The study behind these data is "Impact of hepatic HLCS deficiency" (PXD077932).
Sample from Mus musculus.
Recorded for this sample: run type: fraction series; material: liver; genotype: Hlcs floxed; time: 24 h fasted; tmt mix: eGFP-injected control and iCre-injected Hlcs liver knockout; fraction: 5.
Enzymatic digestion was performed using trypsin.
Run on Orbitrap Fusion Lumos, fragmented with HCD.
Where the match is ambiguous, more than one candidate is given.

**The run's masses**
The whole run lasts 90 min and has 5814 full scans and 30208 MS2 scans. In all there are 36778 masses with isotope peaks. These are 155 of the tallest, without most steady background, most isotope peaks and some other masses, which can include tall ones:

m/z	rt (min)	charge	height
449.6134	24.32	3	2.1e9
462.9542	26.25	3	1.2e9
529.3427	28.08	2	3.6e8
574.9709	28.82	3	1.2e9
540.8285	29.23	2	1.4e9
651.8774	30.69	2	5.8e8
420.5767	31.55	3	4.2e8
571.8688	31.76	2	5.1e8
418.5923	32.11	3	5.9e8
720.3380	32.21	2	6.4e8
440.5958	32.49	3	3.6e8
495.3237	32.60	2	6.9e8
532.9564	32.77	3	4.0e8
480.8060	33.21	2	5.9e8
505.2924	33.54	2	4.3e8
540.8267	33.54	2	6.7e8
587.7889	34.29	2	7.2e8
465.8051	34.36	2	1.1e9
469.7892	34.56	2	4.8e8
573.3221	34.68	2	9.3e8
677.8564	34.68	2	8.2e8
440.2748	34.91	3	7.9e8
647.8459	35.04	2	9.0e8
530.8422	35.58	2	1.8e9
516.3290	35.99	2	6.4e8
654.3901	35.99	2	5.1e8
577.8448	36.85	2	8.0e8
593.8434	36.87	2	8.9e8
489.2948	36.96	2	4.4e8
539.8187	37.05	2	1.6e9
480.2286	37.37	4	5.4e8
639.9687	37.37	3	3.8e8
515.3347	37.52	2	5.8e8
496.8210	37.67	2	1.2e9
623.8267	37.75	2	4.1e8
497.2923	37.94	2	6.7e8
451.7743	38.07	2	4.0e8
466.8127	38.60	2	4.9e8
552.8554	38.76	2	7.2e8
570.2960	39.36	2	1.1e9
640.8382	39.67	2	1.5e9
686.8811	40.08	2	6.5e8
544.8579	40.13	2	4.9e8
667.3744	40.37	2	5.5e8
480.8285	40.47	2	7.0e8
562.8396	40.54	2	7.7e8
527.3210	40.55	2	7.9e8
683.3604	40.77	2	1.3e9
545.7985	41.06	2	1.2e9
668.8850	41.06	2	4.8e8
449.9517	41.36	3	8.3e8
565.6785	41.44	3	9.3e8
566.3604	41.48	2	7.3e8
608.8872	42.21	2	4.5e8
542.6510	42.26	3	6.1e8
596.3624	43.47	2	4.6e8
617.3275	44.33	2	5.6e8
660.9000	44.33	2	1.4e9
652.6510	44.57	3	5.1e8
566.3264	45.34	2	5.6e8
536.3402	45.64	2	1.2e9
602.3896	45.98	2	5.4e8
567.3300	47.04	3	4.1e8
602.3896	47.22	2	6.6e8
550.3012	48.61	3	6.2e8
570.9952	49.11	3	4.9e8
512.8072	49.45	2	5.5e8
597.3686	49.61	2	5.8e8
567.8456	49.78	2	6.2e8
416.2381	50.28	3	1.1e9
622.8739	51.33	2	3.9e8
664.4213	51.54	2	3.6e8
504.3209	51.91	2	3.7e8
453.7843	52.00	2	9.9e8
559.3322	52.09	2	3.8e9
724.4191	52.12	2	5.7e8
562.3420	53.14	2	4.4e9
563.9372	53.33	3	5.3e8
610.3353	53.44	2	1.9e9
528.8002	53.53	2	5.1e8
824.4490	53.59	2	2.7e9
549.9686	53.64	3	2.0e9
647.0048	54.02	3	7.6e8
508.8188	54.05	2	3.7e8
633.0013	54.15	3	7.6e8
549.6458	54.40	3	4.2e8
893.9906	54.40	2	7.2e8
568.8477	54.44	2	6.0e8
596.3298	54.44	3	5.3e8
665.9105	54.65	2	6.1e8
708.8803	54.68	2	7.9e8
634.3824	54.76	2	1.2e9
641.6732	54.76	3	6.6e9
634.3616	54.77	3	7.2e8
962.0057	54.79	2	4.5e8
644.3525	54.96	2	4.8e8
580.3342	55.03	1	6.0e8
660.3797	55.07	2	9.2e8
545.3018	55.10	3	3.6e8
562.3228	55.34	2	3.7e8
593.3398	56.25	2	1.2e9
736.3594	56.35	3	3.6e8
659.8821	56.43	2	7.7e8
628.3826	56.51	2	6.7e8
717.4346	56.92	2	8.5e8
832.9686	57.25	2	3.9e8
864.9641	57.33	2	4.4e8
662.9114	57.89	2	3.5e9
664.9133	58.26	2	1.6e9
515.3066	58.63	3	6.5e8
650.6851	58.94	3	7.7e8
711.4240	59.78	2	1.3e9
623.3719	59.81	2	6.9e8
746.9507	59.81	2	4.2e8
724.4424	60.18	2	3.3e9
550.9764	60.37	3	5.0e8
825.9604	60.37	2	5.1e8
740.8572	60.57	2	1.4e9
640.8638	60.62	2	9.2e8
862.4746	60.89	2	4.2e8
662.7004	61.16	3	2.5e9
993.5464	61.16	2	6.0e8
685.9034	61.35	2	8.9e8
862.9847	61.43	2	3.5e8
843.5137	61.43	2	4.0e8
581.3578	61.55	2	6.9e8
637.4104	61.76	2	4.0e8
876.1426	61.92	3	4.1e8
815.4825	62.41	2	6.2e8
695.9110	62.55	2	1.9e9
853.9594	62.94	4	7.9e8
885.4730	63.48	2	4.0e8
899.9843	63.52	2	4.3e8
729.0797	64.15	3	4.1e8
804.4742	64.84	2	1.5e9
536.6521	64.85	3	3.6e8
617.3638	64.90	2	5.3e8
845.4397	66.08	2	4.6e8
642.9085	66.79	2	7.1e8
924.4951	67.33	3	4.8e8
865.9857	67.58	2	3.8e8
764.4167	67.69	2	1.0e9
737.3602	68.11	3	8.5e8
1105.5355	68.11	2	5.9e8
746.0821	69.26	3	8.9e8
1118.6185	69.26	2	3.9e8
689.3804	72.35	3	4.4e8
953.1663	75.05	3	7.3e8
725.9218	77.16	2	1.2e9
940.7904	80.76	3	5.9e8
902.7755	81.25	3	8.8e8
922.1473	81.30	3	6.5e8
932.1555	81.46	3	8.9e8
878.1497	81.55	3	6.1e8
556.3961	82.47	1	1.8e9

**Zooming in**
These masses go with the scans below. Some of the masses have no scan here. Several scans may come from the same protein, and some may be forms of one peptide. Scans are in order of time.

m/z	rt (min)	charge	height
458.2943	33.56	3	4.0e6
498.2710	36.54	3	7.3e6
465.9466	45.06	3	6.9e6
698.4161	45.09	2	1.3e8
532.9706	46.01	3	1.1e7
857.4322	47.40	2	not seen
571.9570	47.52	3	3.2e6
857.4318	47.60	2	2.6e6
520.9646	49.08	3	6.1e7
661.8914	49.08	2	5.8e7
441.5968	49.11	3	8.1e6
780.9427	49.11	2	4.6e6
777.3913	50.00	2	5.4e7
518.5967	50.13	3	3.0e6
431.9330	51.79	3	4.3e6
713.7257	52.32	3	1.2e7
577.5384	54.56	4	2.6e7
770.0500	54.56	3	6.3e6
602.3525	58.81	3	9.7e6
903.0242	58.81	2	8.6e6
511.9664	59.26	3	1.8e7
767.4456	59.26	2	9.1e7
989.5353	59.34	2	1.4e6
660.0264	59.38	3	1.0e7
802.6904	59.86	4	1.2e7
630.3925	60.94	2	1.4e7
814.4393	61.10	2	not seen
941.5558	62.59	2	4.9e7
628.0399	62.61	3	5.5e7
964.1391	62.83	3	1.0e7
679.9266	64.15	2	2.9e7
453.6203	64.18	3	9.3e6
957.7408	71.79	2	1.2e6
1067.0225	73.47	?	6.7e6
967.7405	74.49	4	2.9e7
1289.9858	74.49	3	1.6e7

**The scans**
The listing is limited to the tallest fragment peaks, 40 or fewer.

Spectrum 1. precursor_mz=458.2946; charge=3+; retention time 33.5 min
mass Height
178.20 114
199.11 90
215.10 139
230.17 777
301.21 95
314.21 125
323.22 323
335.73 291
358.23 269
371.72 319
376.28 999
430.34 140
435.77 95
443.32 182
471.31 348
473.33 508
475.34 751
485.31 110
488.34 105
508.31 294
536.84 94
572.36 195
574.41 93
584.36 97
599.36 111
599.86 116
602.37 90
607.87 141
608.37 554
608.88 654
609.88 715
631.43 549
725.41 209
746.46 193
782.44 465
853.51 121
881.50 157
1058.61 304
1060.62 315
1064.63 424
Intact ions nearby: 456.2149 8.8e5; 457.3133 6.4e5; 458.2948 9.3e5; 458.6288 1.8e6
Peptide: [TMT6plex]-AGIRDGVVK[TMT6plex]
Certainty: 99%
Not ruled out: none close
Source protein: Fatty acid synthase (Fasn, P19096)
Assignments: 230.17: whole tag, 301.21: b1+, 314.21: b4++, 358.23: b2+, 371.72: b5++, 376.28: y1+, 443.32: a3+, 471.31: b3+, 475.34: y2+, 536.84: y8++, 574.41: y3+, 631.43: y4+, 725.41: b5-NH3+, 746.46: y5+, 782.44: b6-NH3+, 881.50: b7-NH3+

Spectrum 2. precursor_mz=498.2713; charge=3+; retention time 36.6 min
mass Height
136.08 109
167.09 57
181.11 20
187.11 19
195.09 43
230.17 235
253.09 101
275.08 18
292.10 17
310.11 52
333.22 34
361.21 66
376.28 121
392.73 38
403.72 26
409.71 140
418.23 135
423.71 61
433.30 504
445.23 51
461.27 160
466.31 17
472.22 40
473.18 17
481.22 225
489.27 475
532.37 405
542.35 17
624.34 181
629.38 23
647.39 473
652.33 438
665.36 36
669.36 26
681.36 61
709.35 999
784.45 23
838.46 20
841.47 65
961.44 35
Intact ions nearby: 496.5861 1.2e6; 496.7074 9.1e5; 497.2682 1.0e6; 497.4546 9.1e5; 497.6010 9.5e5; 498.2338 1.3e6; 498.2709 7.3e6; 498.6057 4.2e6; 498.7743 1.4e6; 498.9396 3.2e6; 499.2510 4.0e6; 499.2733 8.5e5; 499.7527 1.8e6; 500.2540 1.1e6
Peptide: [TMT6plex]-MGAYGHDVGK[TMT6plex]
Certainty: 99%
Not ruled out: none close
Source protein: Kynureninase (Kynu, Q9CXF0)
Assignments: 136.08: Y immonium, 167.09: int. GH-CO, 195.09: int. GH, 230.17: whole tag, 253.09: int. HD, 310.11: int. GHD, 333.22: a1+, 361.21: b1+, 376.28: y1+, 392.73: y5++, 418.23: b2+, 423.71: b6++, 433.30: y2+, 461.27: a3+, 472.22: b7-H2O++, 473.18: int. YGHD, 481.22: b7++, 489.27: b3+, 532.37: y3+, 624.34: a4+, 629.38: y4-H2O+, 647.39: y4+, 652.33: b4+, 681.36: a5+, 709.35: b5+, 784.45: y5+, 841.47: y6+, 961.44: b7+

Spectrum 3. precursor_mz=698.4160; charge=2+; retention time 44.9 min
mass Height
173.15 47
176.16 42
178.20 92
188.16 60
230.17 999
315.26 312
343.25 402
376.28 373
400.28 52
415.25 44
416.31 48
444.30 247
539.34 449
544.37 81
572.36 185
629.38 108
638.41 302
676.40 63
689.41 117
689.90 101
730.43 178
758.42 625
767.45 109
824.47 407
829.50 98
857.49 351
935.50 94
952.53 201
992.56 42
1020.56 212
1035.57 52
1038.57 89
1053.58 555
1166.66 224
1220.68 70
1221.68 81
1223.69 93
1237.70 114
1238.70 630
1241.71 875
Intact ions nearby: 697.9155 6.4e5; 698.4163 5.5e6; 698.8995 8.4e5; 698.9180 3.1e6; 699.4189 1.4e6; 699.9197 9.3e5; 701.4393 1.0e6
Peptide: [TMT6plex]-LTQGEVYK[TMT6plex]
Certainty: 99%
Not ruled out: none close
Source protein: Fatty acid synthase (Fasn, P19096)
Assignments: 230.17: whole tag, 315.26: a1+, 343.25: b1+, 376.28: y1+, 416.31: a2+, 444.30: b2+, 539.34: y2+, 544.37: a3+, 572.36: b3+, 629.38: b4+, 638.41: y3+, 689.41: precursor-H2O++, 689.90: precursor-NH3++, 730.43: a5+, 758.42: b5+, 767.45: y4+, 824.47: y5+, 829.50: a6+, 857.49: b6+, 935.50: y6-NH3+, 952.53: y6+, 992.56: a7+, 1020.56: b7+, 1035.57: y7-H2O+, 1053.58: y7+

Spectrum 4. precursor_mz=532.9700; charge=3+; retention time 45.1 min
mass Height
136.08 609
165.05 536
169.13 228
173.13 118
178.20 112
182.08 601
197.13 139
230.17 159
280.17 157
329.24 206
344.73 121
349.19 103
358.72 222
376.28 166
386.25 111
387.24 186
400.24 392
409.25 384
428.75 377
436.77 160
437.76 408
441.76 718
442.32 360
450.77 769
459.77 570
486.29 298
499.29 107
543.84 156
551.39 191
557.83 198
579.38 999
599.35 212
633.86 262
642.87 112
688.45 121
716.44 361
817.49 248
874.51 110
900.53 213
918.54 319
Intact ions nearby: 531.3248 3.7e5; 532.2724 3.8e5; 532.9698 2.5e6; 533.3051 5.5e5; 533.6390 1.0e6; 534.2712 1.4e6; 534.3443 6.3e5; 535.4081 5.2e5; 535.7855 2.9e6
Peptide: [TMT6plex]-VIHHTTPVTSLY
Certainty: 99%
Not ruled out: none close
Source protein: Alanine--glyoxylate aminotransferase (Agxt, O35423)
Assignments: 136.08: Y immonium, 169.13: int. PV-CO, 182.08: y1+, 197.13: int. PV, 230.17: whole tag, 329.24: b1+, 358.72: b4++, 400.24: b5-H2O++, 409.25: b5++, 442.32: b2+, 450.77: b6-H2O++, 459.77: b6++, 499.29: b7-H2O++, 551.39: a3+, 557.83: b8++, 579.38: b3+, 599.35: b9-H2O++, 642.87: b10-H2O++, 688.45: a4+, 716.44: b4+, 817.49: b5+, 900.53: b6-H2O+, 918.54: b6+

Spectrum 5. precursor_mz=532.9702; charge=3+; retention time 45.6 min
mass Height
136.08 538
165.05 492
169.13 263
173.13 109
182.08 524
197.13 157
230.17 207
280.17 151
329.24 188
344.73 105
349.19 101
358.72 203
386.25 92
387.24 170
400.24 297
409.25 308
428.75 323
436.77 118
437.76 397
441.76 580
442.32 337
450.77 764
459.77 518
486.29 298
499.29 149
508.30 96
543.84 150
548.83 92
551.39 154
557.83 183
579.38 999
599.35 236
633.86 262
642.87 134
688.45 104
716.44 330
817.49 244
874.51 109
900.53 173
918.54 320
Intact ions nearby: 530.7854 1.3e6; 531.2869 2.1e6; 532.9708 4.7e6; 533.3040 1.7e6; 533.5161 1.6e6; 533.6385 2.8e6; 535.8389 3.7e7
Same precursor as scan 4. Shared peaks include that scan's b4+, b4++, b5+, b5++, b6+, b6++, b8++ and y1+.
Peptide: [TMT6plex]-VIHHTTPVTSLY
Certainty: 99%
Not ruled out: none close
Source protein: Alanine--glyoxylate aminotransferase (Agxt, O35423)
Assignments: 136.08: Y immonium, 169.13: int. PV-CO, 182.08: y1+, 197.13: int. PV, 230.17: whole tag, 329.24: b1+, 358.72: b4++, 400.24: b5-H2O++, 409.25: b5++, 442.32: b2+, 450.77: b6-H2O++, 459.77: b6++, 499.29: b7-H2O++, 508.30: b7++, 548.83: b8-H2O++, 551.39: a3+, 557.83: b8++, 579.38: b3+, 599.35: b9-H2O++, 642.87: b10-H2O++, 688.45: a4+, 716.44: b4+, 817.49: b5+, 900.53: b6-H2O+, 918.54: b6+

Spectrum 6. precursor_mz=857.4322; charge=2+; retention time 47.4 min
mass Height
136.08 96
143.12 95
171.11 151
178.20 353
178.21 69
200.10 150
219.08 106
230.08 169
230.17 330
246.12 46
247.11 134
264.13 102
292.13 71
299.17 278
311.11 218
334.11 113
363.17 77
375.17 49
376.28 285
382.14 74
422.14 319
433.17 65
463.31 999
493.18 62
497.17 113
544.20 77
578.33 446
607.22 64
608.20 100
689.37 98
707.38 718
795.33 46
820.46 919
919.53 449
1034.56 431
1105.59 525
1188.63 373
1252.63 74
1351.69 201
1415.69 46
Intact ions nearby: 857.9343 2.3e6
Peptide: VAQYM[Oxidation]ADVLEDSK[TMT6plex]
Certainty: 99%
Not ruled out: none close
Source protein: V-type proton ATPase subunit C 1 (Atp6v1c1, Q9Z1G3)
Assignments: 136.08: Y immonium, 143.12: a2+, 171.11: b2+, 200.10: int. AQ, 219.08: int. M[Oxidation]A, 230.17: whole tag, 264.13: int. QY-CO, 292.13: int. QY, 299.17: b3+, 311.11: int. YM[Oxidation], 334.11: int. M[Oxidation]AD, 363.17: int. AQY, 376.28: y1+, 382.14: int. YM[Oxidation]A, 433.17: int. M[Oxidation]ADV, 463.31: y2+, 497.17: int. YM[Oxidation]AD, 578.33: y3+, 689.37: y4-H2O+, 707.38: y4+, 795.33: b7+, 820.46: y5+, 919.53: y6+, 1034.56: y7+, 1105.59: y8+, 1188.63: y9-CH4SO+, 1252.63: y9+, 1351.69: y10-CH4SO+, 1415.69: y10+

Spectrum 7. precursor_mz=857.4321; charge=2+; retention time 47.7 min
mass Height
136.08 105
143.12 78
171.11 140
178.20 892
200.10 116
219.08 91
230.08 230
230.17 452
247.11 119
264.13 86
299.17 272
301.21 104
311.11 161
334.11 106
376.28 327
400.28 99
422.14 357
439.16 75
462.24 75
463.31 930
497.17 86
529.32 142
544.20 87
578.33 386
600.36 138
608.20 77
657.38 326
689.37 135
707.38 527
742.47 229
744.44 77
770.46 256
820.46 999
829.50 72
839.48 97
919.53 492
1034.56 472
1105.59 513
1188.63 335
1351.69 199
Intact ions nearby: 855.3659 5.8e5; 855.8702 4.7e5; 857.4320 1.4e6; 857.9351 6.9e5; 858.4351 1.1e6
Same precursor as scan 6 and at about the same time. The peaks in common include scan 6's y1+, y2+, y3+, y4+, y5+, y6+, y7+ and y8+.
Peptide: VAQYM[Oxidation]ADVLEDSK[TMT6plex]
Certainty: 99%
Not ruled out: none close
Source protein: V-type proton ATPase subunit C 1 (Atp6v1c1, Q9Z1G3)
Assignments: 136.08: Y immonium, 143.12: a2+, 171.11: b2+, 200.10: int. AQ, 219.08: int. M[Oxidation]A, 230.17: whole tag, 299.17: b3+, 311.11: int. YM[Oxidation], 334.11: int. M[Oxidation]AD, 376.28: y1+, 439.16: int. QYM[Oxidation], 462.24: b4+, 463.31: y2+, 497.17: int. YM[Oxidation]AD, 578.33: y3+, 689.37: y4-H2O+, 707.38: y4+, 820.46: y5+, 919.53: y6+, 1034.56: y7+, 1105.59: y8+, 1188.63: y9-CH4SO+, 1351.69: y10-CH4SO+

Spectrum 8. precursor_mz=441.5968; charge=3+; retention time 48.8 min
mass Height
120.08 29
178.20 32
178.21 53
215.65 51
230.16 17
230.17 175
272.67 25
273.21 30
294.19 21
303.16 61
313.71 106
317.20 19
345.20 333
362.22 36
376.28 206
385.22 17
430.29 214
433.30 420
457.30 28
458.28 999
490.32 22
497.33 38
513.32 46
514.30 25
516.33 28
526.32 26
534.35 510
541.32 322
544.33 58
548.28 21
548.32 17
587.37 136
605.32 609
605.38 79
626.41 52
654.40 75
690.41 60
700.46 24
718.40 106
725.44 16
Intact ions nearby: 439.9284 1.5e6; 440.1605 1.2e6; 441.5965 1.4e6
Peptide: [TMT6plex]-DIM[Oxidation]LATGK[TMT6plex]
Certainty: 99%
Not ruled out: none close
Source protein: Fatty acid synthase (Fasn, P19096)
Assignments: 230.17: whole tag, 294.19: y4-H2O++, 317.20: a1+, 345.20: b1+, 376.28: y1+, 430.29: a2+, 433.30: y2+, 458.28: b2+, 516.33: y3-H2O+, 534.35: y3+, 541.32: b3-CH4SO+, 587.37: y4-H2O+, 605.32: b3+, 605.38: y4+, 654.40: b4-CH4SO+, 690.41: a4+, 700.46: y5-H2O+, 718.40: b4+, 725.44: b5-CH4SO+

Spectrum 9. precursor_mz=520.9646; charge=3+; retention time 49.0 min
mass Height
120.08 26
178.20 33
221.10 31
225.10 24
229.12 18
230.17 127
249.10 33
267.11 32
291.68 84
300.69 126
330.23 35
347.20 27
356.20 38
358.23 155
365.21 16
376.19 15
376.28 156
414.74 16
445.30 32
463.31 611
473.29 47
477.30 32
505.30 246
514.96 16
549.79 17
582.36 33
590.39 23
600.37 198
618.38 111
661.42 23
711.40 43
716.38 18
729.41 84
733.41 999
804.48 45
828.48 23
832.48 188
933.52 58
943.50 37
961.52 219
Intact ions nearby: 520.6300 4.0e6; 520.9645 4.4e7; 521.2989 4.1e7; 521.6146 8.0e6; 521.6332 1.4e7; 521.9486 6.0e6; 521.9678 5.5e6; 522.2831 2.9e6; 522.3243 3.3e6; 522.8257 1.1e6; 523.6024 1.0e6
Peptide: [TMT6plex]-QFLDVEHSK[TMT6plex]
Certainty: 99%
Not ruled out: none close
Source protein: Fatty acid synthase (Fasn, P19096)
Assignments: 120.08: F immonium, 225.10: int. HS, 229.12: int. LD, 230.17: whole tag, 249.10: int. EH-H2O, 267.11: int. EH, 291.68: y3-H2O++, 300.69: y3++, 330.23: a1+, 356.20: y4-H2O++, 358.23: b1+, 365.21: y4++, 376.19: int. FLD, 376.28: y1+, 414.74: y5++, 445.30: y2-H2O+, 463.31: y2+, 477.30: a2+, 505.30: b2+, 514.96: precursor-H2O+++, 549.79: b7++, 582.36: y3-H2O+, 590.39: a3+, 600.37: y3+, 618.38: b3+, 711.40: y4-H2O+, 716.38: b4-NH3+, 729.41: y4+, 733.41: b4+, 804.48: a5+, 828.48: y5+, 832.48: b5+, 933.52: a6+, 943.50: y6+, 961.52: b6+

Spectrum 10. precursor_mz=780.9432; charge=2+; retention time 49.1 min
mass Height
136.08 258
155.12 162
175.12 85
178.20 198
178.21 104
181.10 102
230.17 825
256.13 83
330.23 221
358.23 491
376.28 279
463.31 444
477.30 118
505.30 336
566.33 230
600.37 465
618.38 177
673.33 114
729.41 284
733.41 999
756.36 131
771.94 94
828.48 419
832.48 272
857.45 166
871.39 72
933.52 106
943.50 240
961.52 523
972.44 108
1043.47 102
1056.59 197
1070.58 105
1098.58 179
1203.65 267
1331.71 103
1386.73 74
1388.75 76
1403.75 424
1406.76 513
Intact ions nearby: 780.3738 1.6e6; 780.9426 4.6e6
The same neutral mass as scan 9, at another charge and at about the same time. Shared peaks include that scan's b5+, b6+, y1+, y2+, y3+, y4+, y5+ and y6+.
Peptide: [TMT6plex]-QFLDVEHSK[TMT6plex]
Certainty: 99%
Not ruled out: none close
Source protein: Fatty acid synthase (Fasn, P19096)
Assignments: 230.17: whole tag, 330.23: a1+, 358.23: b1+, 376.28: y1+, 463.31: y2+, 477.30: a2+, 505.30: b2+, 600.37: y3+, 618.38: b3+, 729.41: y4+, 733.41: b4+, 771.94: precursor-H2O++, 828.48: y5+, 832.48: b5+, 933.52: a6+, 943.50: y6+, 961.52: b6+, 1056.59: y7+, 1070.58: a7+, 1098.58: b7+, 1203.65: y8+

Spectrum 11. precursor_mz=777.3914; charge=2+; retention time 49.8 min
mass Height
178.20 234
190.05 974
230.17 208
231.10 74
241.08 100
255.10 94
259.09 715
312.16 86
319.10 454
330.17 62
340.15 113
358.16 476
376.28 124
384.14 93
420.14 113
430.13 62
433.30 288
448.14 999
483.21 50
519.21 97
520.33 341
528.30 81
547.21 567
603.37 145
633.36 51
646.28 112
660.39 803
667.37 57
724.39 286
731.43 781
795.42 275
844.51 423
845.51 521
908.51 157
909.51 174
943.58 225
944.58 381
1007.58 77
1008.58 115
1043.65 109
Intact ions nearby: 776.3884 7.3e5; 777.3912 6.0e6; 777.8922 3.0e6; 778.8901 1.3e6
Peptide: [Acetyl]-M[Oxidation]EEVVIAGM[Oxidation]SGK[TMT6plex]
Certainty: 99%
Not ruled out: none close
Source protein: Fatty acid synthase (Fasn, P19096)
Assignments: 190.05: b1+, 230.17: whole tag, 231.10: int. EE-CO, 241.08: int. EE-H2O, 255.10: b2-CH4SO+, 259.09: int. EE, 319.10: b2+, 340.15: int. EEV-H2O, 358.16: int. EEV, 376.28: y1+, 384.14: b3-CH4SO+, 420.14: a3+, 430.13: b3-H2O+, 433.30: y2+, 448.14: b3+, 483.21: b4-CH4SO+, 519.21: a4+, 520.33: y3+, 547.21: b4+, 603.37: y4-CH4SO+, 646.28: b5+, 660.39: y5-CH4SO+, 667.37: y4+, 724.39: y5+, 731.43: y6-CH4SO+, 795.42: y6+, 844.51: y7-CH4SO+, 908.51: y7+, 909.51: y7+ M+1, 943.58: y8-CH4SO+, 1007.58: y8+

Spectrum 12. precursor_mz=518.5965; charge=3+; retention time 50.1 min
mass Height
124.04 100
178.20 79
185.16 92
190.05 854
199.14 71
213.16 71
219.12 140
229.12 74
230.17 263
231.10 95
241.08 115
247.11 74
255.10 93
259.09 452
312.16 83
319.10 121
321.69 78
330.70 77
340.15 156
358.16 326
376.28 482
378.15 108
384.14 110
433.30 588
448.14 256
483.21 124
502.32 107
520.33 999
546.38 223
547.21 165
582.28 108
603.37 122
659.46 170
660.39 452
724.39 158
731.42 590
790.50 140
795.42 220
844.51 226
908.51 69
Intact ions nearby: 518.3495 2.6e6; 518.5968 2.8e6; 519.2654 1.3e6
The same neutral mass as scan 11, at another charge and at about the same time. The peaks in common include that scan's b3+, b4+, y1+, y2+, y3+, y5+, y6+ and y7+.
Peptide: [Acetyl]-M[Oxidation]EEVVIAGM[Oxidation]SGK[TMT6plex]
Certainty: 99%
Not ruled out: none close
Source protein: Fatty acid synthase (Fasn, P19096)
Assignments: 185.16: int. VI-CO, 190.05: b1+, 199.14: int. VV, 213.16: int. VI, 229.12: int. EV, 230.17: whole tag, 231.10: int. EE-CO, 241.08: int. EE-H2O, 255.10: b2-CH4SO+, 259.09: int. EE, 319.10: b2+, 340.15: int. EEV-H2O, 358.16: int. EEV, 376.28: y1+, 384.14: b3-CH4SO+, 433.30: y2+, 448.14: b3+, 483.21: b4-CH4SO+, 502.32: y3-H2O+, 520.33: y3+, 547.21: b4+, 582.28: b5-CH4SO+, 603.37: y4-CH4SO+, 660.39: y5-CH4SO+, 724.39: y5+, 731.42: y6-CH4SO+, 795.42: y6+, 844.51: y7-CH4SO+, 908.51: y7+

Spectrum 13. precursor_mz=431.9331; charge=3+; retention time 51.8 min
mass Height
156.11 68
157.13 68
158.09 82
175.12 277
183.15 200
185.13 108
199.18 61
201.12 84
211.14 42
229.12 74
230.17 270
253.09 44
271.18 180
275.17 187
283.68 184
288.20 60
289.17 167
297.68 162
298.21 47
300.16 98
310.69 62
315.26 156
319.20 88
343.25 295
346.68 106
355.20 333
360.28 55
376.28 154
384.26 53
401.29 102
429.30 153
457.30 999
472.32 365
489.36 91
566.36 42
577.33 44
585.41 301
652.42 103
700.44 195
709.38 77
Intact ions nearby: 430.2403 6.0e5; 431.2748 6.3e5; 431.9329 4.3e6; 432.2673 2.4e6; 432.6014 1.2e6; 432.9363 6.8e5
Peptide: [TMT6plex]-INHDIALLR
Certainty: 99%
Not ruled out: none close
Source protein: Coagulation factor VII (F7, P70375)
Assignments: 157.13: int. IA-CO, 158.09: y1-NH3+, 175.12: y1+, 185.13: int. IA, 201.12: int. DI-CO, 229.12: int. DI, 230.17: whole tag, 253.09: int. HD, 271.18: y2-NH3+, 288.20: y2+, 289.17: b3-NH3++, 297.68: b3++, 298.21: int. IAL, 300.16: int. DIA, 315.26: a1+, 343.25: b1+, 346.68: b4-NH3++, 355.20: b4++, 384.26: y3-NH3+, 401.29: y3+, 429.30: a2+, 457.30: b2+, 472.32: y4+, 566.36: a3+, 577.33: b3-NH3+, 585.41: y5+, 700.44: y6+, 709.38: b4+

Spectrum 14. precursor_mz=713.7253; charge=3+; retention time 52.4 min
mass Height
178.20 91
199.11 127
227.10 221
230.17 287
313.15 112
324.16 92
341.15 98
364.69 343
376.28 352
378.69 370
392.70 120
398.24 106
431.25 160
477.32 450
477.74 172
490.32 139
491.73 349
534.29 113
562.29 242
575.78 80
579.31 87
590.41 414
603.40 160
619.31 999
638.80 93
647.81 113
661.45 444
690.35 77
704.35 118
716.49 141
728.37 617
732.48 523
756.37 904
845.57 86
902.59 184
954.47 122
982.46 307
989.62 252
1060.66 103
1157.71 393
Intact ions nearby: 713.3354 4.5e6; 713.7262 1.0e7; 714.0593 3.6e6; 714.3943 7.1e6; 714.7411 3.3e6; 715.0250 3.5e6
Peptide: [TMT6plex]-SNMGHPEPASGLAALTK[TMT6plex]
Certainty: 99%
Not ruled out: none close
Source protein: Fatty acid synthase (Fasn, P19096)
Assignments: 199.11: int. PE-CO, 227.10: int. PE, 230.17: whole tag, 313.15: int. PASG, 324.16: int. PEP, 376.28: y1+, 378.69: b5++, 431.25: b2+, 477.32: y2+, 491.73: b7++, 534.29: a3+, 562.29: b3+, 575.78: b9++, 590.41: y3+, 619.31: b4+, 638.80: b11-H2O++, 647.81: b11++, 661.45: y4+, 704.35: b12++, 728.37: a5+, 732.48: y5+, 756.37: b5+, 845.57: y6+, 902.59: y7+, 954.47: a7+, 982.46: b7+, 989.62: y8+, 1060.66: y9+, 1157.71: y10+

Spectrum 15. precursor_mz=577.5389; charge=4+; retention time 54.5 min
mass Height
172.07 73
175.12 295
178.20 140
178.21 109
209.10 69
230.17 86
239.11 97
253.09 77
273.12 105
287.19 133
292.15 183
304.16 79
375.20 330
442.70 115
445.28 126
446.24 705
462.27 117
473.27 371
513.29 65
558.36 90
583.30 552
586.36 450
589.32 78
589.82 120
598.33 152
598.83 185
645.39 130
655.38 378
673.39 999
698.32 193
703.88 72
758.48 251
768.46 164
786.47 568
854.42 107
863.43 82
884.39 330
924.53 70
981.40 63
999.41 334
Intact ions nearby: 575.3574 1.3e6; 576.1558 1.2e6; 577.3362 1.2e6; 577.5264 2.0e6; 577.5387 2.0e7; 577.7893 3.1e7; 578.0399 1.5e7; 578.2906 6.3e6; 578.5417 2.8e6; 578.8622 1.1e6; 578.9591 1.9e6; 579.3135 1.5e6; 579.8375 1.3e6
Peptide: [TMT6plex]-GWLSLHTGNLDGEDHAAER
Certainty: 99%
Not ruled out: none close
Source protein: Small ribosomal subunit protein uS3m (Mrps24, Q9CQV5)
Assignments: 172.07: int. GN, 175.12: y1+, 209.10: int. HA, 230.17: whole tag, 239.11: int. HT, 253.09: int. DH, 273.12: int. TGN, 287.19: b1+, 292.15: y5++, 304.16: y2+, 375.20: y3+, 442.70: y8++, 445.28: a2+, 446.24: y4+, 462.27: b6++, 473.27: b2+, 558.36: a3+, 583.30: y5+, 586.36: b3+, 589.32: b9-H2O++, 598.33: b9++, 598.83: b9++ M+1, 645.39: a4+, 655.38: b4-H2O+, 673.39: b4+, 698.32: y6+, 758.48: a5+, 768.46: b5-H2O+, 786.47: b5+, 884.39: y8+, 981.40: y9-H2O+, 999.41: y9+

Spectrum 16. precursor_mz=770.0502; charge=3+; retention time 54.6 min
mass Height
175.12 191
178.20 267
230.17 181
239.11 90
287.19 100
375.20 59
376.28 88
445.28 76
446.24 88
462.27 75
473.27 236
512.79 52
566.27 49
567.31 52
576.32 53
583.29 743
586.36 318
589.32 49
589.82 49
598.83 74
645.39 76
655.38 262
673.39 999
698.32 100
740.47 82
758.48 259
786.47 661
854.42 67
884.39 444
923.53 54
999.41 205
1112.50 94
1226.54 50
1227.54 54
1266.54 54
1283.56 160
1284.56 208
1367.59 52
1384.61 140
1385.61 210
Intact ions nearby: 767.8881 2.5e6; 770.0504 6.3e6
Peptide: [TMT6plex]-GWLSLHTGNLDGEDHAAER picked at isotope +1
Certainty: 99%
Not ruled out: none close
Source protein: Small ribosomal subunit protein uS3m (Mrps24, Q9CQV5)
Assignments: 175.12: y1+, 230.17: whole tag, 239.11: int. HT, 287.19: b1+, 375.20: y3+, 445.28: a2+, 446.24: y4+, 462.27: b6++, 473.27: b2+, 512.79: b7++, 566.27: y5-NH3+, 583.29: y5+, 586.36: b3+, 589.32: b9-H2O++, 589.82: b9-H2O++ M+1, 645.39: a4+, 655.38: b4-H2O+, 673.39: b4+, 698.32: y6+, 758.48: a5+, 786.47: b5+, 854.42: b14-NH3++, 884.39: y8+, 923.53: b6+, 999.41: y9+, 1112.50: y10+, 1226.54: y11+, 1227.54: y11+ M+1, 1266.54: y12-NH3+, 1283.56: y12+, 1284.56: y12+ M+1, 1367.59: y13-NH3+, 1384.61: y13+, 1385.61: y13+ M+1

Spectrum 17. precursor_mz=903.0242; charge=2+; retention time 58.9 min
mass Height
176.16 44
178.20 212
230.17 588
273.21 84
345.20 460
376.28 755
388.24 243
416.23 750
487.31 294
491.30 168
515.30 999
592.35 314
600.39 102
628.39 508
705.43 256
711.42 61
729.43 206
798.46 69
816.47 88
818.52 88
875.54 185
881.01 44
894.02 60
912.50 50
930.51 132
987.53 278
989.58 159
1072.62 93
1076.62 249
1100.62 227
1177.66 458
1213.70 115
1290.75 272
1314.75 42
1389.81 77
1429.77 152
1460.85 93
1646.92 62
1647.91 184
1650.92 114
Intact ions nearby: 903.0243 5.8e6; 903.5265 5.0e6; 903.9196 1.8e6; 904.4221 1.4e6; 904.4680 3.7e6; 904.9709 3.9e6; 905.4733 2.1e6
Peptide: [TMT6plex]-DAVITSNGLLTDK[TMT6plex]
Certainty: 99%
Not ruled out: none close
Source protein: Alpha-aminoadipic semialdehyde synthase, mitochondrial (Aass, Q99K67)
Assignments: 230.17: whole tag, 345.20: b1+, 376.28: y1+, 388.24: a2+, 416.23: b2+, 487.31: a3+, 491.30: y2+, 515.30: b3+, 592.35: y3+, 600.39: a4+, 628.39: b4+, 705.43: y4+, 711.42: b5-H2O+, 729.43: b5+, 798.46: b6-H2O+, 816.47: b6+, 818.52: y5+, 875.54: y6+, 894.02: precursor-H2O++, 912.50: b7-H2O+, 930.51: b7+, 987.53: b8+, 989.58: y7+, 1072.62: a9+, 1076.62: y8+, 1100.62: b9+, 1177.66: y9+, 1213.70: b10+, 1290.75: y10+, 1314.75: b11+, 1389.81: y11+, 1429.77: b12+, 1460.85: y12+

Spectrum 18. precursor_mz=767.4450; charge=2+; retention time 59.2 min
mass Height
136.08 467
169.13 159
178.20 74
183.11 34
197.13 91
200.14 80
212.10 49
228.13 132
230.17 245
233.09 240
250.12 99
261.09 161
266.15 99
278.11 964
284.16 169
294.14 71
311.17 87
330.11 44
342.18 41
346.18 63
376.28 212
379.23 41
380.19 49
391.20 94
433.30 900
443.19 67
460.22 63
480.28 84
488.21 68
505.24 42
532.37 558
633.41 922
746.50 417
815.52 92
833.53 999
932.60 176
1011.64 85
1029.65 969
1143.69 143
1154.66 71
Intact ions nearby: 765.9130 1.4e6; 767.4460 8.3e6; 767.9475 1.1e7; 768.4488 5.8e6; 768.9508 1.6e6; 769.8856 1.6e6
Peptide: YNINPVSLTVGK[TMT6plex]
Certainty: 99%
Not ruled out: none close
Source protein: Alpha-aminoadipic semialdehyde synthase, mitochondrial (Aass, Q99K67)
Assignments: 136.08: Y immonium, 169.13: int. PV-CO, 197.13: int. PV, 200.14: int. NI-CO, 212.10: int. NP, 228.13: int. NI, 230.17: whole tag, 250.12: a2+, 261.09: b2-NH3+, 266.15: int. PVS-H2O, 278.11: b2+, 284.16: int. PVS, 311.17: int. NPV, 342.18: int. NIN, 376.28: y1+, 391.20: b3+, 433.30: y2+, 488.21: b4-NH3+, 505.24: b4+, 532.37: y3+, 633.41: y4+, 746.50: y5+, 815.52: y6-H2O+, 833.53: y6+, 932.60: y7+, 1011.64: y8-H2O+, 1029.65: y8+, 1143.69: y9+

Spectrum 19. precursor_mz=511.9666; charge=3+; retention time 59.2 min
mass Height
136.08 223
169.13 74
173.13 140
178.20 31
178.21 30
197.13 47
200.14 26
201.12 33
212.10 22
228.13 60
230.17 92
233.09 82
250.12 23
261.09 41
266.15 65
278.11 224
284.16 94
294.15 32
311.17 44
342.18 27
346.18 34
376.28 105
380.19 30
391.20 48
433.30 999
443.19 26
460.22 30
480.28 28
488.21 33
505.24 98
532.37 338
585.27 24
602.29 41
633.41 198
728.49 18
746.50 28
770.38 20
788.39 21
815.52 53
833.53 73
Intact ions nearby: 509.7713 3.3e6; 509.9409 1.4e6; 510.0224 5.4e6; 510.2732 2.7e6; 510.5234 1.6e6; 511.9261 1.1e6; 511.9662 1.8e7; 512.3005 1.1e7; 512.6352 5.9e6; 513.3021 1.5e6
The same neutral mass as scan 18, at another charge and at about the same time. Shared peaks include that scan's b3+, b4+, y1+, y2+, y3+, y4+, y5+ and y6+.
Peptide: YNINPVSLTVGK[TMT6plex]
Certainty: 99%
Not ruled out: none close
Source protein: Alpha-aminoadipic semialdehyde synthase, mitochondrial (Aass, Q99K67)
Assignments: 136.08: Y immonium, 169.13: int. PV-CO, 173.13: int. SL-CO, 197.13: int. PV, 200.14: int. NI-CO, 201.12: int. SL, 212.10: int. NP, 228.13: int. NI, 230.17: whole tag, 250.12: a2+, 261.09: b2-NH3+, 266.15: int. PVS-H2O, 278.11: b2+, 284.16: int. PVS, 311.17: int. NPV, 342.18: int. NIN, 376.28: y1+, 391.20: b3+, 433.30: y2+, 488.21: b4-NH3+, 505.24: b4+, 532.37: y3+, 585.27: b5-NH3+, 602.29: b5+, 633.41: y4+, 728.49: y5-H2O+, 746.50: y5+, 770.38: b7-H2O+, 788.39: b7+, 815.52: y6-H2O+, 833.53: y6+

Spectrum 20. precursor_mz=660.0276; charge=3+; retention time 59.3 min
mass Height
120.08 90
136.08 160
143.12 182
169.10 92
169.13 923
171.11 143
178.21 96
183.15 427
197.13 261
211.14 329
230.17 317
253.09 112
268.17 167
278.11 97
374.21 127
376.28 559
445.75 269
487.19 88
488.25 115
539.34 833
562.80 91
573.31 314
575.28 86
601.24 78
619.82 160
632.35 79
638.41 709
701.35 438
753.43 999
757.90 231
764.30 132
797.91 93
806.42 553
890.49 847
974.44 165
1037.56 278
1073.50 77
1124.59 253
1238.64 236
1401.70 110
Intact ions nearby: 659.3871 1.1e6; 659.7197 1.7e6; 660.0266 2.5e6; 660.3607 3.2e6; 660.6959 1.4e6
Peptide: VAPVPLYNSFHDVYK[TMT6plex]
Certainty: 99%
Not ruled out: none close
Source protein: Kynureninase (Kynu, Q9CXF0)
Assignments: 120.08: F immonium, 136.08: Y immonium, 143.12: a2+, 169.10: int. AP, 169.13: int. PV-CO, 171.11: b2+, 183.15: int. PL-CO, 197.13: int. PV, 211.14: int. PL, 230.17: whole tag, 253.09: int. HD, 268.17: b3+, 278.11: int. YN, 374.21: int. PLY, 376.28: y1+, 445.75: y5++, 487.19: int. SFHD, 488.25: int. PLYN, 539.34: y2+, 562.80: y7++, 575.28: int. PLYNS, 619.82: y8++, 638.41: y3+, 701.35: y9++, 753.43: y4+, 757.90: y10++, 797.91: y11-NH3++, 806.42: y11++, 890.49: y5+, 1037.56: y6+, 1124.59: y7+, 1238.64: y8+, 1401.70: y9+

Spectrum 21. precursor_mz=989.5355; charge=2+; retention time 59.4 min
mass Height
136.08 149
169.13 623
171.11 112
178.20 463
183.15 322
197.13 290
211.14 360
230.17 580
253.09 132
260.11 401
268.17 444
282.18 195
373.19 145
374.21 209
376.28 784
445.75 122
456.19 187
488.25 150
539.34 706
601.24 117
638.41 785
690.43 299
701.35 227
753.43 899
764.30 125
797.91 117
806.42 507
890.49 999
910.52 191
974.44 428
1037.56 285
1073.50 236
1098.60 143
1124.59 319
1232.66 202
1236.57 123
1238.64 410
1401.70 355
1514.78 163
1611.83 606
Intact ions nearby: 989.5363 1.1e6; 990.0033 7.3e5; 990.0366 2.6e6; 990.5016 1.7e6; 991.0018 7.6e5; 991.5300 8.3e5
The same neutral mass as scan 20, in a different charge state and at about the same time. Shared peaks include that scan's y4+, y5+, y6+, y7+, y8+, y9+, y9++ and y11++.
Peptide: VAPVPLYNSFHDVYK[TMT6plex]
Certainty: 99%
Not ruled out: none close
Source protein: Kynureninase (Kynu, Q9CXF0)
Assignments: 136.08: Y immonium, 169.13: int. PV-CO, 171.11: b2+, 183.15: int. PL-CO, 197.13: int. PV, 211.14: int. PL, 230.17: whole tag, 253.09: int. HD, 268.17: b3+, 374.21: int. PLY, 376.28: y1+, 488.25: int. PLYN, 539.34: y2+, 638.41: y3+, 701.35: y9++, 753.43: y4+, 797.91: y11-NH3++, 806.42: y11++, 890.49: y5+, 1037.56: y6+, 1124.59: y7+, 1238.64: y8+, 1401.70: y9+, 1514.78: y10+, 1611.83: y11+

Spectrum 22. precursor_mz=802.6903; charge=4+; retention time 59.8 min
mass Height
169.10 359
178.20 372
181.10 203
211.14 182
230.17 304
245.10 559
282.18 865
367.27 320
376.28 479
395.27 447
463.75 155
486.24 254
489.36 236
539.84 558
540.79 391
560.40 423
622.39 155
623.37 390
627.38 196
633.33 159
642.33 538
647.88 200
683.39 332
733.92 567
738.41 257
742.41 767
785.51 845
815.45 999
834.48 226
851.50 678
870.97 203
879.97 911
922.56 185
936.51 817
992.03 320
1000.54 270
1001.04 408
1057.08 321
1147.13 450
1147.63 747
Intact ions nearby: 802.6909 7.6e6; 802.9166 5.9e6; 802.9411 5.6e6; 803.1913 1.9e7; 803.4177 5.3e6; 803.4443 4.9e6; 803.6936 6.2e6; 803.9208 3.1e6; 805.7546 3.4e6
Peptide: IPALLNTQPM[Oxidation]LQLEYTATDRHPQALK[TMT6plex]
Certainty: 95%
Not ruled out: none close
Source protein: Fatty acid synthase (Fasn, P19096)
Assignments: 169.10: int. PA, 211.14: b2+, 230.17: whole tag, 245.10: int. PM[Oxidation], 282.18: b3+, 367.27: a4+, 376.28: y1+, 395.27: b4+, 486.24: int. QPM[Oxidation]L, 489.36: y2+, 539.84: y7++, 560.40: y3+, 622.39: b6+, 647.88: y9++, 683.39: y10++, 733.92: y11++, 785.51: y5+, 815.45: y12++, 834.48: b8-NH3+, 851.50: b8+, 870.97: y13-H2O++, 879.97: y13++, 922.56: y6+, 936.51: y14++, 992.03: y15-NH3++, 1000.54: y15++, 1001.04: y15++ M+1, 1057.08: y16++

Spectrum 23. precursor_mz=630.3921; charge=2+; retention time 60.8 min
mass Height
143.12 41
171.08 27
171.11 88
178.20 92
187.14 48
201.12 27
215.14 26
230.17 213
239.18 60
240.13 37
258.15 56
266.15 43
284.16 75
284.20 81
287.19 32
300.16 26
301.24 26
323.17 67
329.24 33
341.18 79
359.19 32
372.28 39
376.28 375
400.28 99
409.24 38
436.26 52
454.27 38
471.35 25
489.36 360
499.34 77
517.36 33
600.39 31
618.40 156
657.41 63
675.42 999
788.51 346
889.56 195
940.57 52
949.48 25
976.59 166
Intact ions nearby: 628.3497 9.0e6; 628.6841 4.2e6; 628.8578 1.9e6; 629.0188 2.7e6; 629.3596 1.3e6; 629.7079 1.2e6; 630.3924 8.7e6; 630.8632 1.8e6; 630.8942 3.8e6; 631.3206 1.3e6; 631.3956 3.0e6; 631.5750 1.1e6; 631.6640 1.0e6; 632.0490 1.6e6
Peptide: LGLSTLGELK[TMT6plex]
Certainty: 99%
Not ruled out: none close
Source protein: Tumor protein D54 (Tpd52l2, Q9CYZ2)
Assignments: 143.12: a2+, 171.11: b2+, 187.14: int. TL-CO, 201.12: int. LS, 215.14: int. TL, 230.17: whole tag, 240.13: int. GLS-H2O, 258.15: int. GLS, 284.20: b3+, 300.16: int. LGE, 359.19: int. GLST, 376.28: y1+, 454.27: b5-H2O+, 471.35: y2-H2O+, 489.36: y2+, 600.39: y3-H2O+, 618.40: y3+, 657.41: y4-H2O+, 675.42: y4+, 788.51: y5+, 889.56: y6+, 976.59: y7+

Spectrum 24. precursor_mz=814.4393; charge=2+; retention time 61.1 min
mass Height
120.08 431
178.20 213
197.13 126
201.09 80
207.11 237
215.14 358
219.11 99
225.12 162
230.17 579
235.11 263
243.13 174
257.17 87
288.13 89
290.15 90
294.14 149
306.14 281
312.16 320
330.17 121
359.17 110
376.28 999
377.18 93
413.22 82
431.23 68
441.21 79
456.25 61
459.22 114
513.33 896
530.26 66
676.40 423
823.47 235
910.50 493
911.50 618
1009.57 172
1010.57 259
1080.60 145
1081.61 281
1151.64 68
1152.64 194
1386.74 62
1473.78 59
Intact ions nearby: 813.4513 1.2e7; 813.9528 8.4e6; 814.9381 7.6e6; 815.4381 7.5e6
Peptide: ELSFAAVSFYHK[TMT6plex]
Certainty: 99%
Not ruled out: none close
Source protein: Fatty acid synthase (Fasn, P19096)
Assignments: 120.08: F immonium, 207.11: int. SF-CO, 215.14: a2+, 219.11: int. FA, 225.12: b2-H2O+, 230.17: whole tag, 235.11: int. SF, 243.13: b2+, 288.13: int. SFA-H2O, 290.15: int. FAA, 306.14: int. SFA, 312.16: b3-H2O+, 330.17: b3+, 376.28: y1+, 377.18: int. SFAA, 459.22: b4-H2O+, 513.33: y2+, 530.26: b5-H2O+, 676.40: y3+, 823.47: y4+, 910.50: y5+, 1009.57: y6+, 1080.60: y7+, 1151.64: y8+

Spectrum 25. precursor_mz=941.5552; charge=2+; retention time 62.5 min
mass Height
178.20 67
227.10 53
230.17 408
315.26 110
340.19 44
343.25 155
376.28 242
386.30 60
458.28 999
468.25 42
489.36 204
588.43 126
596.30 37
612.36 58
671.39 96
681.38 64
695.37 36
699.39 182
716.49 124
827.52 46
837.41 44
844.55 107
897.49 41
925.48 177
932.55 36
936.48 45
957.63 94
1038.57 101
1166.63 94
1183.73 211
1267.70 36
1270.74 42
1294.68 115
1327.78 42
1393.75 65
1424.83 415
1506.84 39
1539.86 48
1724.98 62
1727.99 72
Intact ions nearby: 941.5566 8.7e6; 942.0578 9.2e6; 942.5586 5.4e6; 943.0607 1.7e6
Peptide: [TMT6plex]-LDPGSPELQQVLK[TMT6plex]
Certainty: 99%
Not ruled out: none close
Source protein: Fatty acid synthase (Fasn, P19096)
Assignments: 227.10: int. PE, 230.17: whole tag, 315.26: a1+, 340.19: int. PEL, 343.25: b1+, 376.28: y1+, 458.28: b2+, 468.25: int. PELQ, 489.36: y2+, 588.43: y3+, 596.30: int. PELQQ, 612.36: b4+, 671.39: a5+, 681.38: b5-H2O+, 695.37: int. PELQQV, 699.39: b5+, 716.49: y4+, 827.52: y5-NH3+, 844.55: y5+, 897.49: a7+, 925.48: b7+, 932.55: precursor-H2O++, 957.63: y6+, 1038.57: b8+, 1166.63: b9+, 1183.73: y8+, 1294.68: b10+, 1327.78: y10+, 1393.75: b11+, 1424.83: y11+, 1506.84: b12+, 1539.86: y12+

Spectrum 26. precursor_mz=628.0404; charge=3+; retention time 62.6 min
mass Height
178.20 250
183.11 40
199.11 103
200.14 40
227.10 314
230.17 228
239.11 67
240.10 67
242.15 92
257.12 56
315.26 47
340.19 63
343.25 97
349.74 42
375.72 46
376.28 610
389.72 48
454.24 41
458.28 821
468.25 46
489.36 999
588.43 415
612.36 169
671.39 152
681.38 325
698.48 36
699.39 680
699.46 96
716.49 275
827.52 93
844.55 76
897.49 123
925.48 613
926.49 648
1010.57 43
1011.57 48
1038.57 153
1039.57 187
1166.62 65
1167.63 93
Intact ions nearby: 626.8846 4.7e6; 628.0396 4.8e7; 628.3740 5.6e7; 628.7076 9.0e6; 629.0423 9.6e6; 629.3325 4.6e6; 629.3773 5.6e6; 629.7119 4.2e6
Same neutral mass as scan 25, at another charge and at about the same time. Shared peaks include scan 25's b7+, b8+, b9+, y1+, y2+, y3+, y4+ and y5+.
Peptide: [TMT6plex]-LDPGSPELQQVLK[TMT6plex]
Certainty: 99%
Not ruled out: none close
Source protein: Fatty acid synthase (Fasn, P19096)
Assignments: 199.11: int. PE-CO, 227.10: int. PE, 230.17: whole tag, 242.15: int. LQ, 257.12: int. QQ, 315.26: a1+, 340.19: int. PEL, 343.25: b1+, 376.28: y1+, 458.28: b2+, 468.25: int. PELQ, 489.36: y2+, 588.43: y3+, 612.36: b4+, 671.39: a5+, 681.38: b5-H2O+, 698.48: y4-H2O+, 699.39: b5+, 699.46: y4-NH3+, 716.49: y4+, 827.52: y5-NH3+, 844.55: y5+, 897.49: a7+, 925.48: b7+, 926.49: b7+ M+1, 1010.57: a8+, 1011.57: a8+ M+1, 1038.57: b8+, 1039.57: b8+ M+1, 1166.62: b9+, 1167.63: b9+ M+1

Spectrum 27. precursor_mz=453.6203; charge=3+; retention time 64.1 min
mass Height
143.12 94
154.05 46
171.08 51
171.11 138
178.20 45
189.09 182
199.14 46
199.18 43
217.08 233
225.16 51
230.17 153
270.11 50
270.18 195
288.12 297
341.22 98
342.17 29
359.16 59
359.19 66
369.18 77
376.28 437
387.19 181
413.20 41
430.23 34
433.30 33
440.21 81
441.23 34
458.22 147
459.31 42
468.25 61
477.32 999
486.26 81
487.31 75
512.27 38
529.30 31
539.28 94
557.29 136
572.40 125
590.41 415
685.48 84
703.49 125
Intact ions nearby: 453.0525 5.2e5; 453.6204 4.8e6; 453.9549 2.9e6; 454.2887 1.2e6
Peptide: SEAVVAVLLTK[TMT6plex]
Certainty: 99%
Not ruled out: none close
Source protein: Fatty acid synthase (Fasn, P19096)
Assignments: 143.12: int. AV-CO, 171.11: int. AV, 189.09: a2+, 199.14: int. VV, 217.08: b2+, 230.17: whole tag, 270.11: b3-H2O+, 270.18: int. AVV, 288.12: b3+, 341.22: int. AVVA, 359.19: a4+, 369.18: b4-H2O+, 376.28: y1+, 387.19: b4+, 459.31: y2-H2O+, 468.25: b5-H2O+, 477.32: y2+, 486.26: b5+, 529.30: a6+, 539.28: b6-H2O+, 557.29: b6+, 572.40: y3-H2O+, 590.41: y3+, 685.48: y4-H2O+, 703.49: y4+

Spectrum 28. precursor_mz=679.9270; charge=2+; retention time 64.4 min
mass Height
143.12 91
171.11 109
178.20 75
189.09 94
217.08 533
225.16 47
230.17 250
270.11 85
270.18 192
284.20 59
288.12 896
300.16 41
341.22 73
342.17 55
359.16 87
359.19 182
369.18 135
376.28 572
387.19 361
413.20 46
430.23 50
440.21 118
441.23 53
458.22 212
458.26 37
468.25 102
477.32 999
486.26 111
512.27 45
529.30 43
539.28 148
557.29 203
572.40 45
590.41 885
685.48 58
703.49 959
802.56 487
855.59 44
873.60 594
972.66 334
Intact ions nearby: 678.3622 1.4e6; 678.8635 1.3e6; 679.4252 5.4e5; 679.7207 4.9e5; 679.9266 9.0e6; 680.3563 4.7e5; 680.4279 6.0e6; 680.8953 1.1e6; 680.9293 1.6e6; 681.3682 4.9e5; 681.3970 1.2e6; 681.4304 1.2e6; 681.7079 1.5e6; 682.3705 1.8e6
The same neutral mass as scan 27, in a different charge state and at about the same time. Shared peaks include that scan's b3+, b4+, b5+, b6+, y1+, y2+, y3+ and y4+.
Peptide: SEAVVAVLLTK[TMT6plex]
Certainty: 99%
Not ruled out: none close
Source protein: Fatty acid synthase (Fasn, P19096)
Assignments: 143.12: int. AV-CO, 171.11: int. AV, 189.09: a2+, 217.08: b2+, 230.17: whole tag, 270.11: b3-H2O+, 270.18: int. AVV, 284.20: int. AVL, 288.12: b3+, 300.16: int. EAV, 341.22: int. AVVA, 359.19: a4+, 369.18: b4-H2O+, 376.28: y1+, 387.19: b4+, 458.26: a5+, 468.25: b5-H2O+, 477.32: y2+, 486.26: b5+, 529.30: a6+, 539.28: b6-H2O+, 557.29: b6+, 572.40: y3-H2O+, 590.41: y3+, 685.48: y4-H2O+, 703.49: y4+, 802.56: y5+, 855.59: y6-H2O+, 873.60: y6+, 972.66: y7+

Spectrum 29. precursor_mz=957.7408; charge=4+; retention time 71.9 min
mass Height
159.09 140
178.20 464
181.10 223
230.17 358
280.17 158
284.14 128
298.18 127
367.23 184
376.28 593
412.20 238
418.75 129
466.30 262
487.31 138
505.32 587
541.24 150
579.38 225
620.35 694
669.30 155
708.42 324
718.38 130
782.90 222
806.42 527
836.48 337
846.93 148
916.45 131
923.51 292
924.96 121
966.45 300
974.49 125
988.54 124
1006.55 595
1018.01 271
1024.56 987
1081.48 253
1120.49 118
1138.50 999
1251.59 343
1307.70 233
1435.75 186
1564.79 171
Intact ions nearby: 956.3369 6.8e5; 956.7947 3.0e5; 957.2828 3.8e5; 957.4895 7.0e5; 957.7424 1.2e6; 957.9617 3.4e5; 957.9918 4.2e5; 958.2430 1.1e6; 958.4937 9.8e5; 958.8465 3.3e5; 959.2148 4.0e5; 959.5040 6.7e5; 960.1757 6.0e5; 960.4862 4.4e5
Peptide: [TMT6plex]-HVLEQSTPWQEQSSVSLPTVLLGDC[Carbamidomethyl]WDEK[TMT6plex] picked at isotope +1
Certainty: 98%
Not ruled out: none close
Source protein: Gasdermin-D (Gsdmd, Q9D8T2)
Assignments: 159.09: W immonium, 230.17: whole tag, 280.17: int. SLP-H2O, 284.14: int. PW, 298.18: int. SLP, 367.23: b1+, 376.28: y1+, 412.20: int. PWQ, 418.75: b5++, 466.30: b2+, 487.31: y2-H2O+, 505.32: y2+, 541.24: y6++, 579.38: b3+, 620.35: y3+, 669.30: int. PWQEQ, 708.42: b4+, 718.38: b10++, 782.90: b11++, 806.42: y4+, 836.48: b5+, 846.93: b12++, 923.51: b6+, 924.96: b14-H2O++, 966.45: y5+, 974.49: b15-H2O++, 1006.55: b7-H2O+, 1018.01: b16-H2O++, 1024.56: b7+, 1081.48: y6+, 1120.49: y7-H2O+, 1138.50: y7+, 1251.59: y8+, 1307.70: b9+, 1435.75: b10+, 1564.79: b11+

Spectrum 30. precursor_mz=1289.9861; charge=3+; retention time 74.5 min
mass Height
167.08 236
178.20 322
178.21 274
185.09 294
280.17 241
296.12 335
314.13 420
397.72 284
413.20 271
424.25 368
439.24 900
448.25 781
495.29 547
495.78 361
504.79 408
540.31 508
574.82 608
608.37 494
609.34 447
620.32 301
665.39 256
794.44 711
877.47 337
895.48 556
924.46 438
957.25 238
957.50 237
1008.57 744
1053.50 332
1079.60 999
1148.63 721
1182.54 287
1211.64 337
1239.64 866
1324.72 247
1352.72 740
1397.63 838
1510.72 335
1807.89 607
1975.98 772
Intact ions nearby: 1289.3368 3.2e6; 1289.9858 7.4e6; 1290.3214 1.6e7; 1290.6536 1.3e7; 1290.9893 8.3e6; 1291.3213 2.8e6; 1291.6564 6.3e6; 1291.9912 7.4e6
Peptide: [TMT6plex]-GHALGETLAC[Carbamidomethyl]LPSEVQPAPSLLSQEEWESLFSR
Certainty: 99%
Not ruled out: none close
Source protein: Fatty acid synthase (Fasn, P19096)
Assignments: 167.08: int. PS-H2O, 185.09: int. PS, 296.12: int. PSE-H2O, 314.13: int. PSE, 397.72: b6++, 413.20: int. PSEV, 424.25: b2+, 439.24: b7-H2O++, 448.25: b7++, 495.29: b3+, 495.78: b8-H2O++, 504.79: b8++, 540.31: b9++, 608.37: b4+, 609.34: y5+, 620.32: b10++, 665.39: b5+, 794.44: b6+, 877.47: b7-H2O+, 895.48: b7+, 924.46: y7+, 1008.57: b8+, 1053.50: y8+, 1079.60: b9+, 1182.54: y9+, 1211.64: a10+, 1239.64: b10+, 1324.72: a11+, 1352.72: b11+, 1397.63: y11+, 1510.72: y12+, 1807.89: y15+, 1975.98: y17+

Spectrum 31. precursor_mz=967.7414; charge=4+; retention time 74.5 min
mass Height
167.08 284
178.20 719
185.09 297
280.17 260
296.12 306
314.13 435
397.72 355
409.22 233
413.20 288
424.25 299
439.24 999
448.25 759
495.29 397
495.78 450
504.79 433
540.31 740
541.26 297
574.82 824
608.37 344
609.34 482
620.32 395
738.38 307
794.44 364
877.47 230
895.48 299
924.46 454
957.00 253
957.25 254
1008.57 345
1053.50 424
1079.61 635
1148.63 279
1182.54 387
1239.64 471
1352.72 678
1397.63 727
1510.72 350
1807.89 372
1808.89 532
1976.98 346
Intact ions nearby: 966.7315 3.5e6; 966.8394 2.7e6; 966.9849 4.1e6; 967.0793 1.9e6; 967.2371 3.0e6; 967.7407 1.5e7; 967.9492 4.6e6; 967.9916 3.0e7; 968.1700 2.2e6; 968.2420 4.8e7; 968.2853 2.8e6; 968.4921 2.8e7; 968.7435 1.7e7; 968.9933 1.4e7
Same neutral mass as scan 30, at another charge and at about the same time. The peaks in common include scan 30's b11+, y5+, y7+, y8+, y9+, y11+, y12+ and y15+.
Peptide: [TMT6plex]-GHALGETLAC[Carbamidomethyl]LPSEVQPAPSLLSQEEWESLFSR
Certainty: 99%
Not ruled out: none close
Source protein: Fatty acid synthase (Fasn, P19096)
Assignments: 167.08: int. PS-H2O, 185.09: int. PS, 296.12: int. PSE-H2O, 314.13: int. PSE, 397.72: b6++, 409.22: y3+, 413.20: int. PSEV, 424.25: b2+, 439.24: b7-H2O++, 448.25: b7++, 495.29: b3+, 495.78: b8-H2O++, 504.79: b8++, 540.31: b9++, 541.26: int. PSEVQ, 608.37: b4+, 609.34: y5+, 620.32: b10++, 738.38: y6+, 794.44: b6+, 877.47: b7-H2O+, 895.48: b7+, 924.46: y7+, 1008.57: b8+, 1053.50: y8+, 1079.61: b9+, 1182.54: y9+, 1239.64: b10+, 1352.72: b11+, 1397.63: y11+, 1510.72: y12+, 1807.89: y15+, 1808.89: y15+ M+1

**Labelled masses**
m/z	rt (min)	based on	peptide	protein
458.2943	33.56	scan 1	[TMT6plex]-AGIRDGVVK[TMT6plex]	Fasn
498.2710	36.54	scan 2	[TMT6plex]-MGAYGHDVGK[TMT6plex]	Kynu
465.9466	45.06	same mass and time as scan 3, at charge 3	[TMT6plex]-LTQGEVYK[TMT6plex]	Fasn
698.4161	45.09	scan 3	[TMT6plex]-LTQGEVYK[TMT6plex]	Fasn
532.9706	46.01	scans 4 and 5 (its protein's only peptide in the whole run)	[TMT6plex]-VIHHTTPVTSLY	Agxt (rests on one peptide)
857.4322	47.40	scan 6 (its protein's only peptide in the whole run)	VAQYM[Oxidation]ADVLEDSK[TMT6plex]	Atp6v1c1 (rests on one peptide)
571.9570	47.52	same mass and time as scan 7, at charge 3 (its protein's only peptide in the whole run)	VAQYM[Oxidation]ADVLEDSK[TMT6plex]	Atp6v1c1 (rests on one peptide)
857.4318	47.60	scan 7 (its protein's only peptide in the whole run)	VAQYM[Oxidation]ADVLEDSK[TMT6plex]	Atp6v1c1 (rests on one peptide)
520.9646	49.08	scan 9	[TMT6plex]-QFLDVEHSK[TMT6plex]	Fasn
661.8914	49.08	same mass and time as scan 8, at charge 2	[TMT6plex]-DIM[Oxidation]LATGK[TMT6plex]	Fasn
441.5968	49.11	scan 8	[TMT6plex]-DIM[Oxidation]LATGK[TMT6plex]	Fasn
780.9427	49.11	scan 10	[TMT6plex]-QFLDVEHSK[TMT6plex]	Fasn
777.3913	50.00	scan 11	[Acetyl]-M[Oxidation]EEVVIAGM[Oxidation]SGK[TMT6plex]	Fasn
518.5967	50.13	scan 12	[Acetyl]-M[Oxidation]EEVVIAGM[Oxidation]SGK[TMT6plex]	Fasn
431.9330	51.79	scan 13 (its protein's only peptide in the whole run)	[TMT6plex]-INHDIALLR	F7 (rests on one peptide)
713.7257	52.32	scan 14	[TMT6plex]-SNMGHPEPASGLAALTK[TMT6plex]	Fasn
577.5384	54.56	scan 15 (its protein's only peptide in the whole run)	[TMT6plex]-GWLSLHTGNLDGEDHAAER	Mrps24 (rests on one peptide)
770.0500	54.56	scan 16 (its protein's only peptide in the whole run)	[TMT6plex]-GWLSLHTGNLDGEDHAAER picked at isotope +1	Mrps24 (rests on one peptide)
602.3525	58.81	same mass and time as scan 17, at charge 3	[TMT6plex]-DAVITSNGLLTDK[TMT6plex]	Aass
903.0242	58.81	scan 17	[TMT6plex]-DAVITSNGLLTDK[TMT6plex]	Aass
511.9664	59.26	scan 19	YNINPVSLTVGK[TMT6plex]	Aass
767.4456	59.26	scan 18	YNINPVSLTVGK[TMT6plex]	Aass
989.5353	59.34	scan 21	VAPVPLYNSFHDVYK[TMT6plex]	Kynu
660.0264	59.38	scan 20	VAPVPLYNSFHDVYK[TMT6plex]	Kynu
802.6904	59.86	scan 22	IPALLNTQPM[Oxidation]LQLEYTATDRHPQALK[TMT6plex]	Fasn
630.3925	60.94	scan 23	LGLSTLGELK[TMT6plex]	Tpd52l2
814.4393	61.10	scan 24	ELSFAAVSFYHK[TMT6plex]	Fasn
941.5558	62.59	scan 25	[TMT6plex]-LDPGSPELQQVLK[TMT6plex]	Fasn
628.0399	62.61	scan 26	[TMT6plex]-LDPGSPELQQVLK[TMT6plex]	Fasn
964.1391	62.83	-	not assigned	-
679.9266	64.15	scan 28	SEAVVAVLLTK[TMT6plex]	Fasn
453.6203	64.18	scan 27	SEAVVAVLLTK[TMT6plex]	Fasn
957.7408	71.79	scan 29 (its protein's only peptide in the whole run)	[TMT6plex]-HVLEQSTPWQEQSSVSLPTVLLGDC[Carbamidomethyl]WDEK[TMT6plex] picked at isotope +1	Gsdmd (rests on one peptide)
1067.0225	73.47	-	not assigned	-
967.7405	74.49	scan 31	[TMT6plex]-GHALGETLAC[Carbamidomethyl]LPSEVQPAPSLLSQEEWESLFSR	Fasn
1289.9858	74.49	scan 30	[TMT6plex]-GHALGETLAC[Carbamidomethyl]LPSEVQPAPSLLSQEEWESLFSR	Fasn

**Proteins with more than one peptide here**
- Scans 1, 3, 8, 9, 10, 11, 12, 14, 22, 24, 25, 26, 27, 28, 30 and 31: 11 peptides of Fatty acid synthase (Fasn, P19096). These scans cover residues 1-12, 225-235, 327-343, 986-993, 1251-1276, 1345-1377, 1479-1491, 1568-1575, 1809-1817, 2367-2375 and 2408-2419 of its 2504 residues.
- Scans 2, 20 and 21: 2 peptides of Kynureninase (Kynu, Q9CXF0). These scans cover residues 97-106 and 435-449 of its 464 residues.
- Scans 17, 18 and 19: 2 peptides of Alpha-aminoadipic semialdehyde synthase, mitochondrial (Aass, Q99K67). These scans cover residues 446-458 and 524-535 of its 926 residues.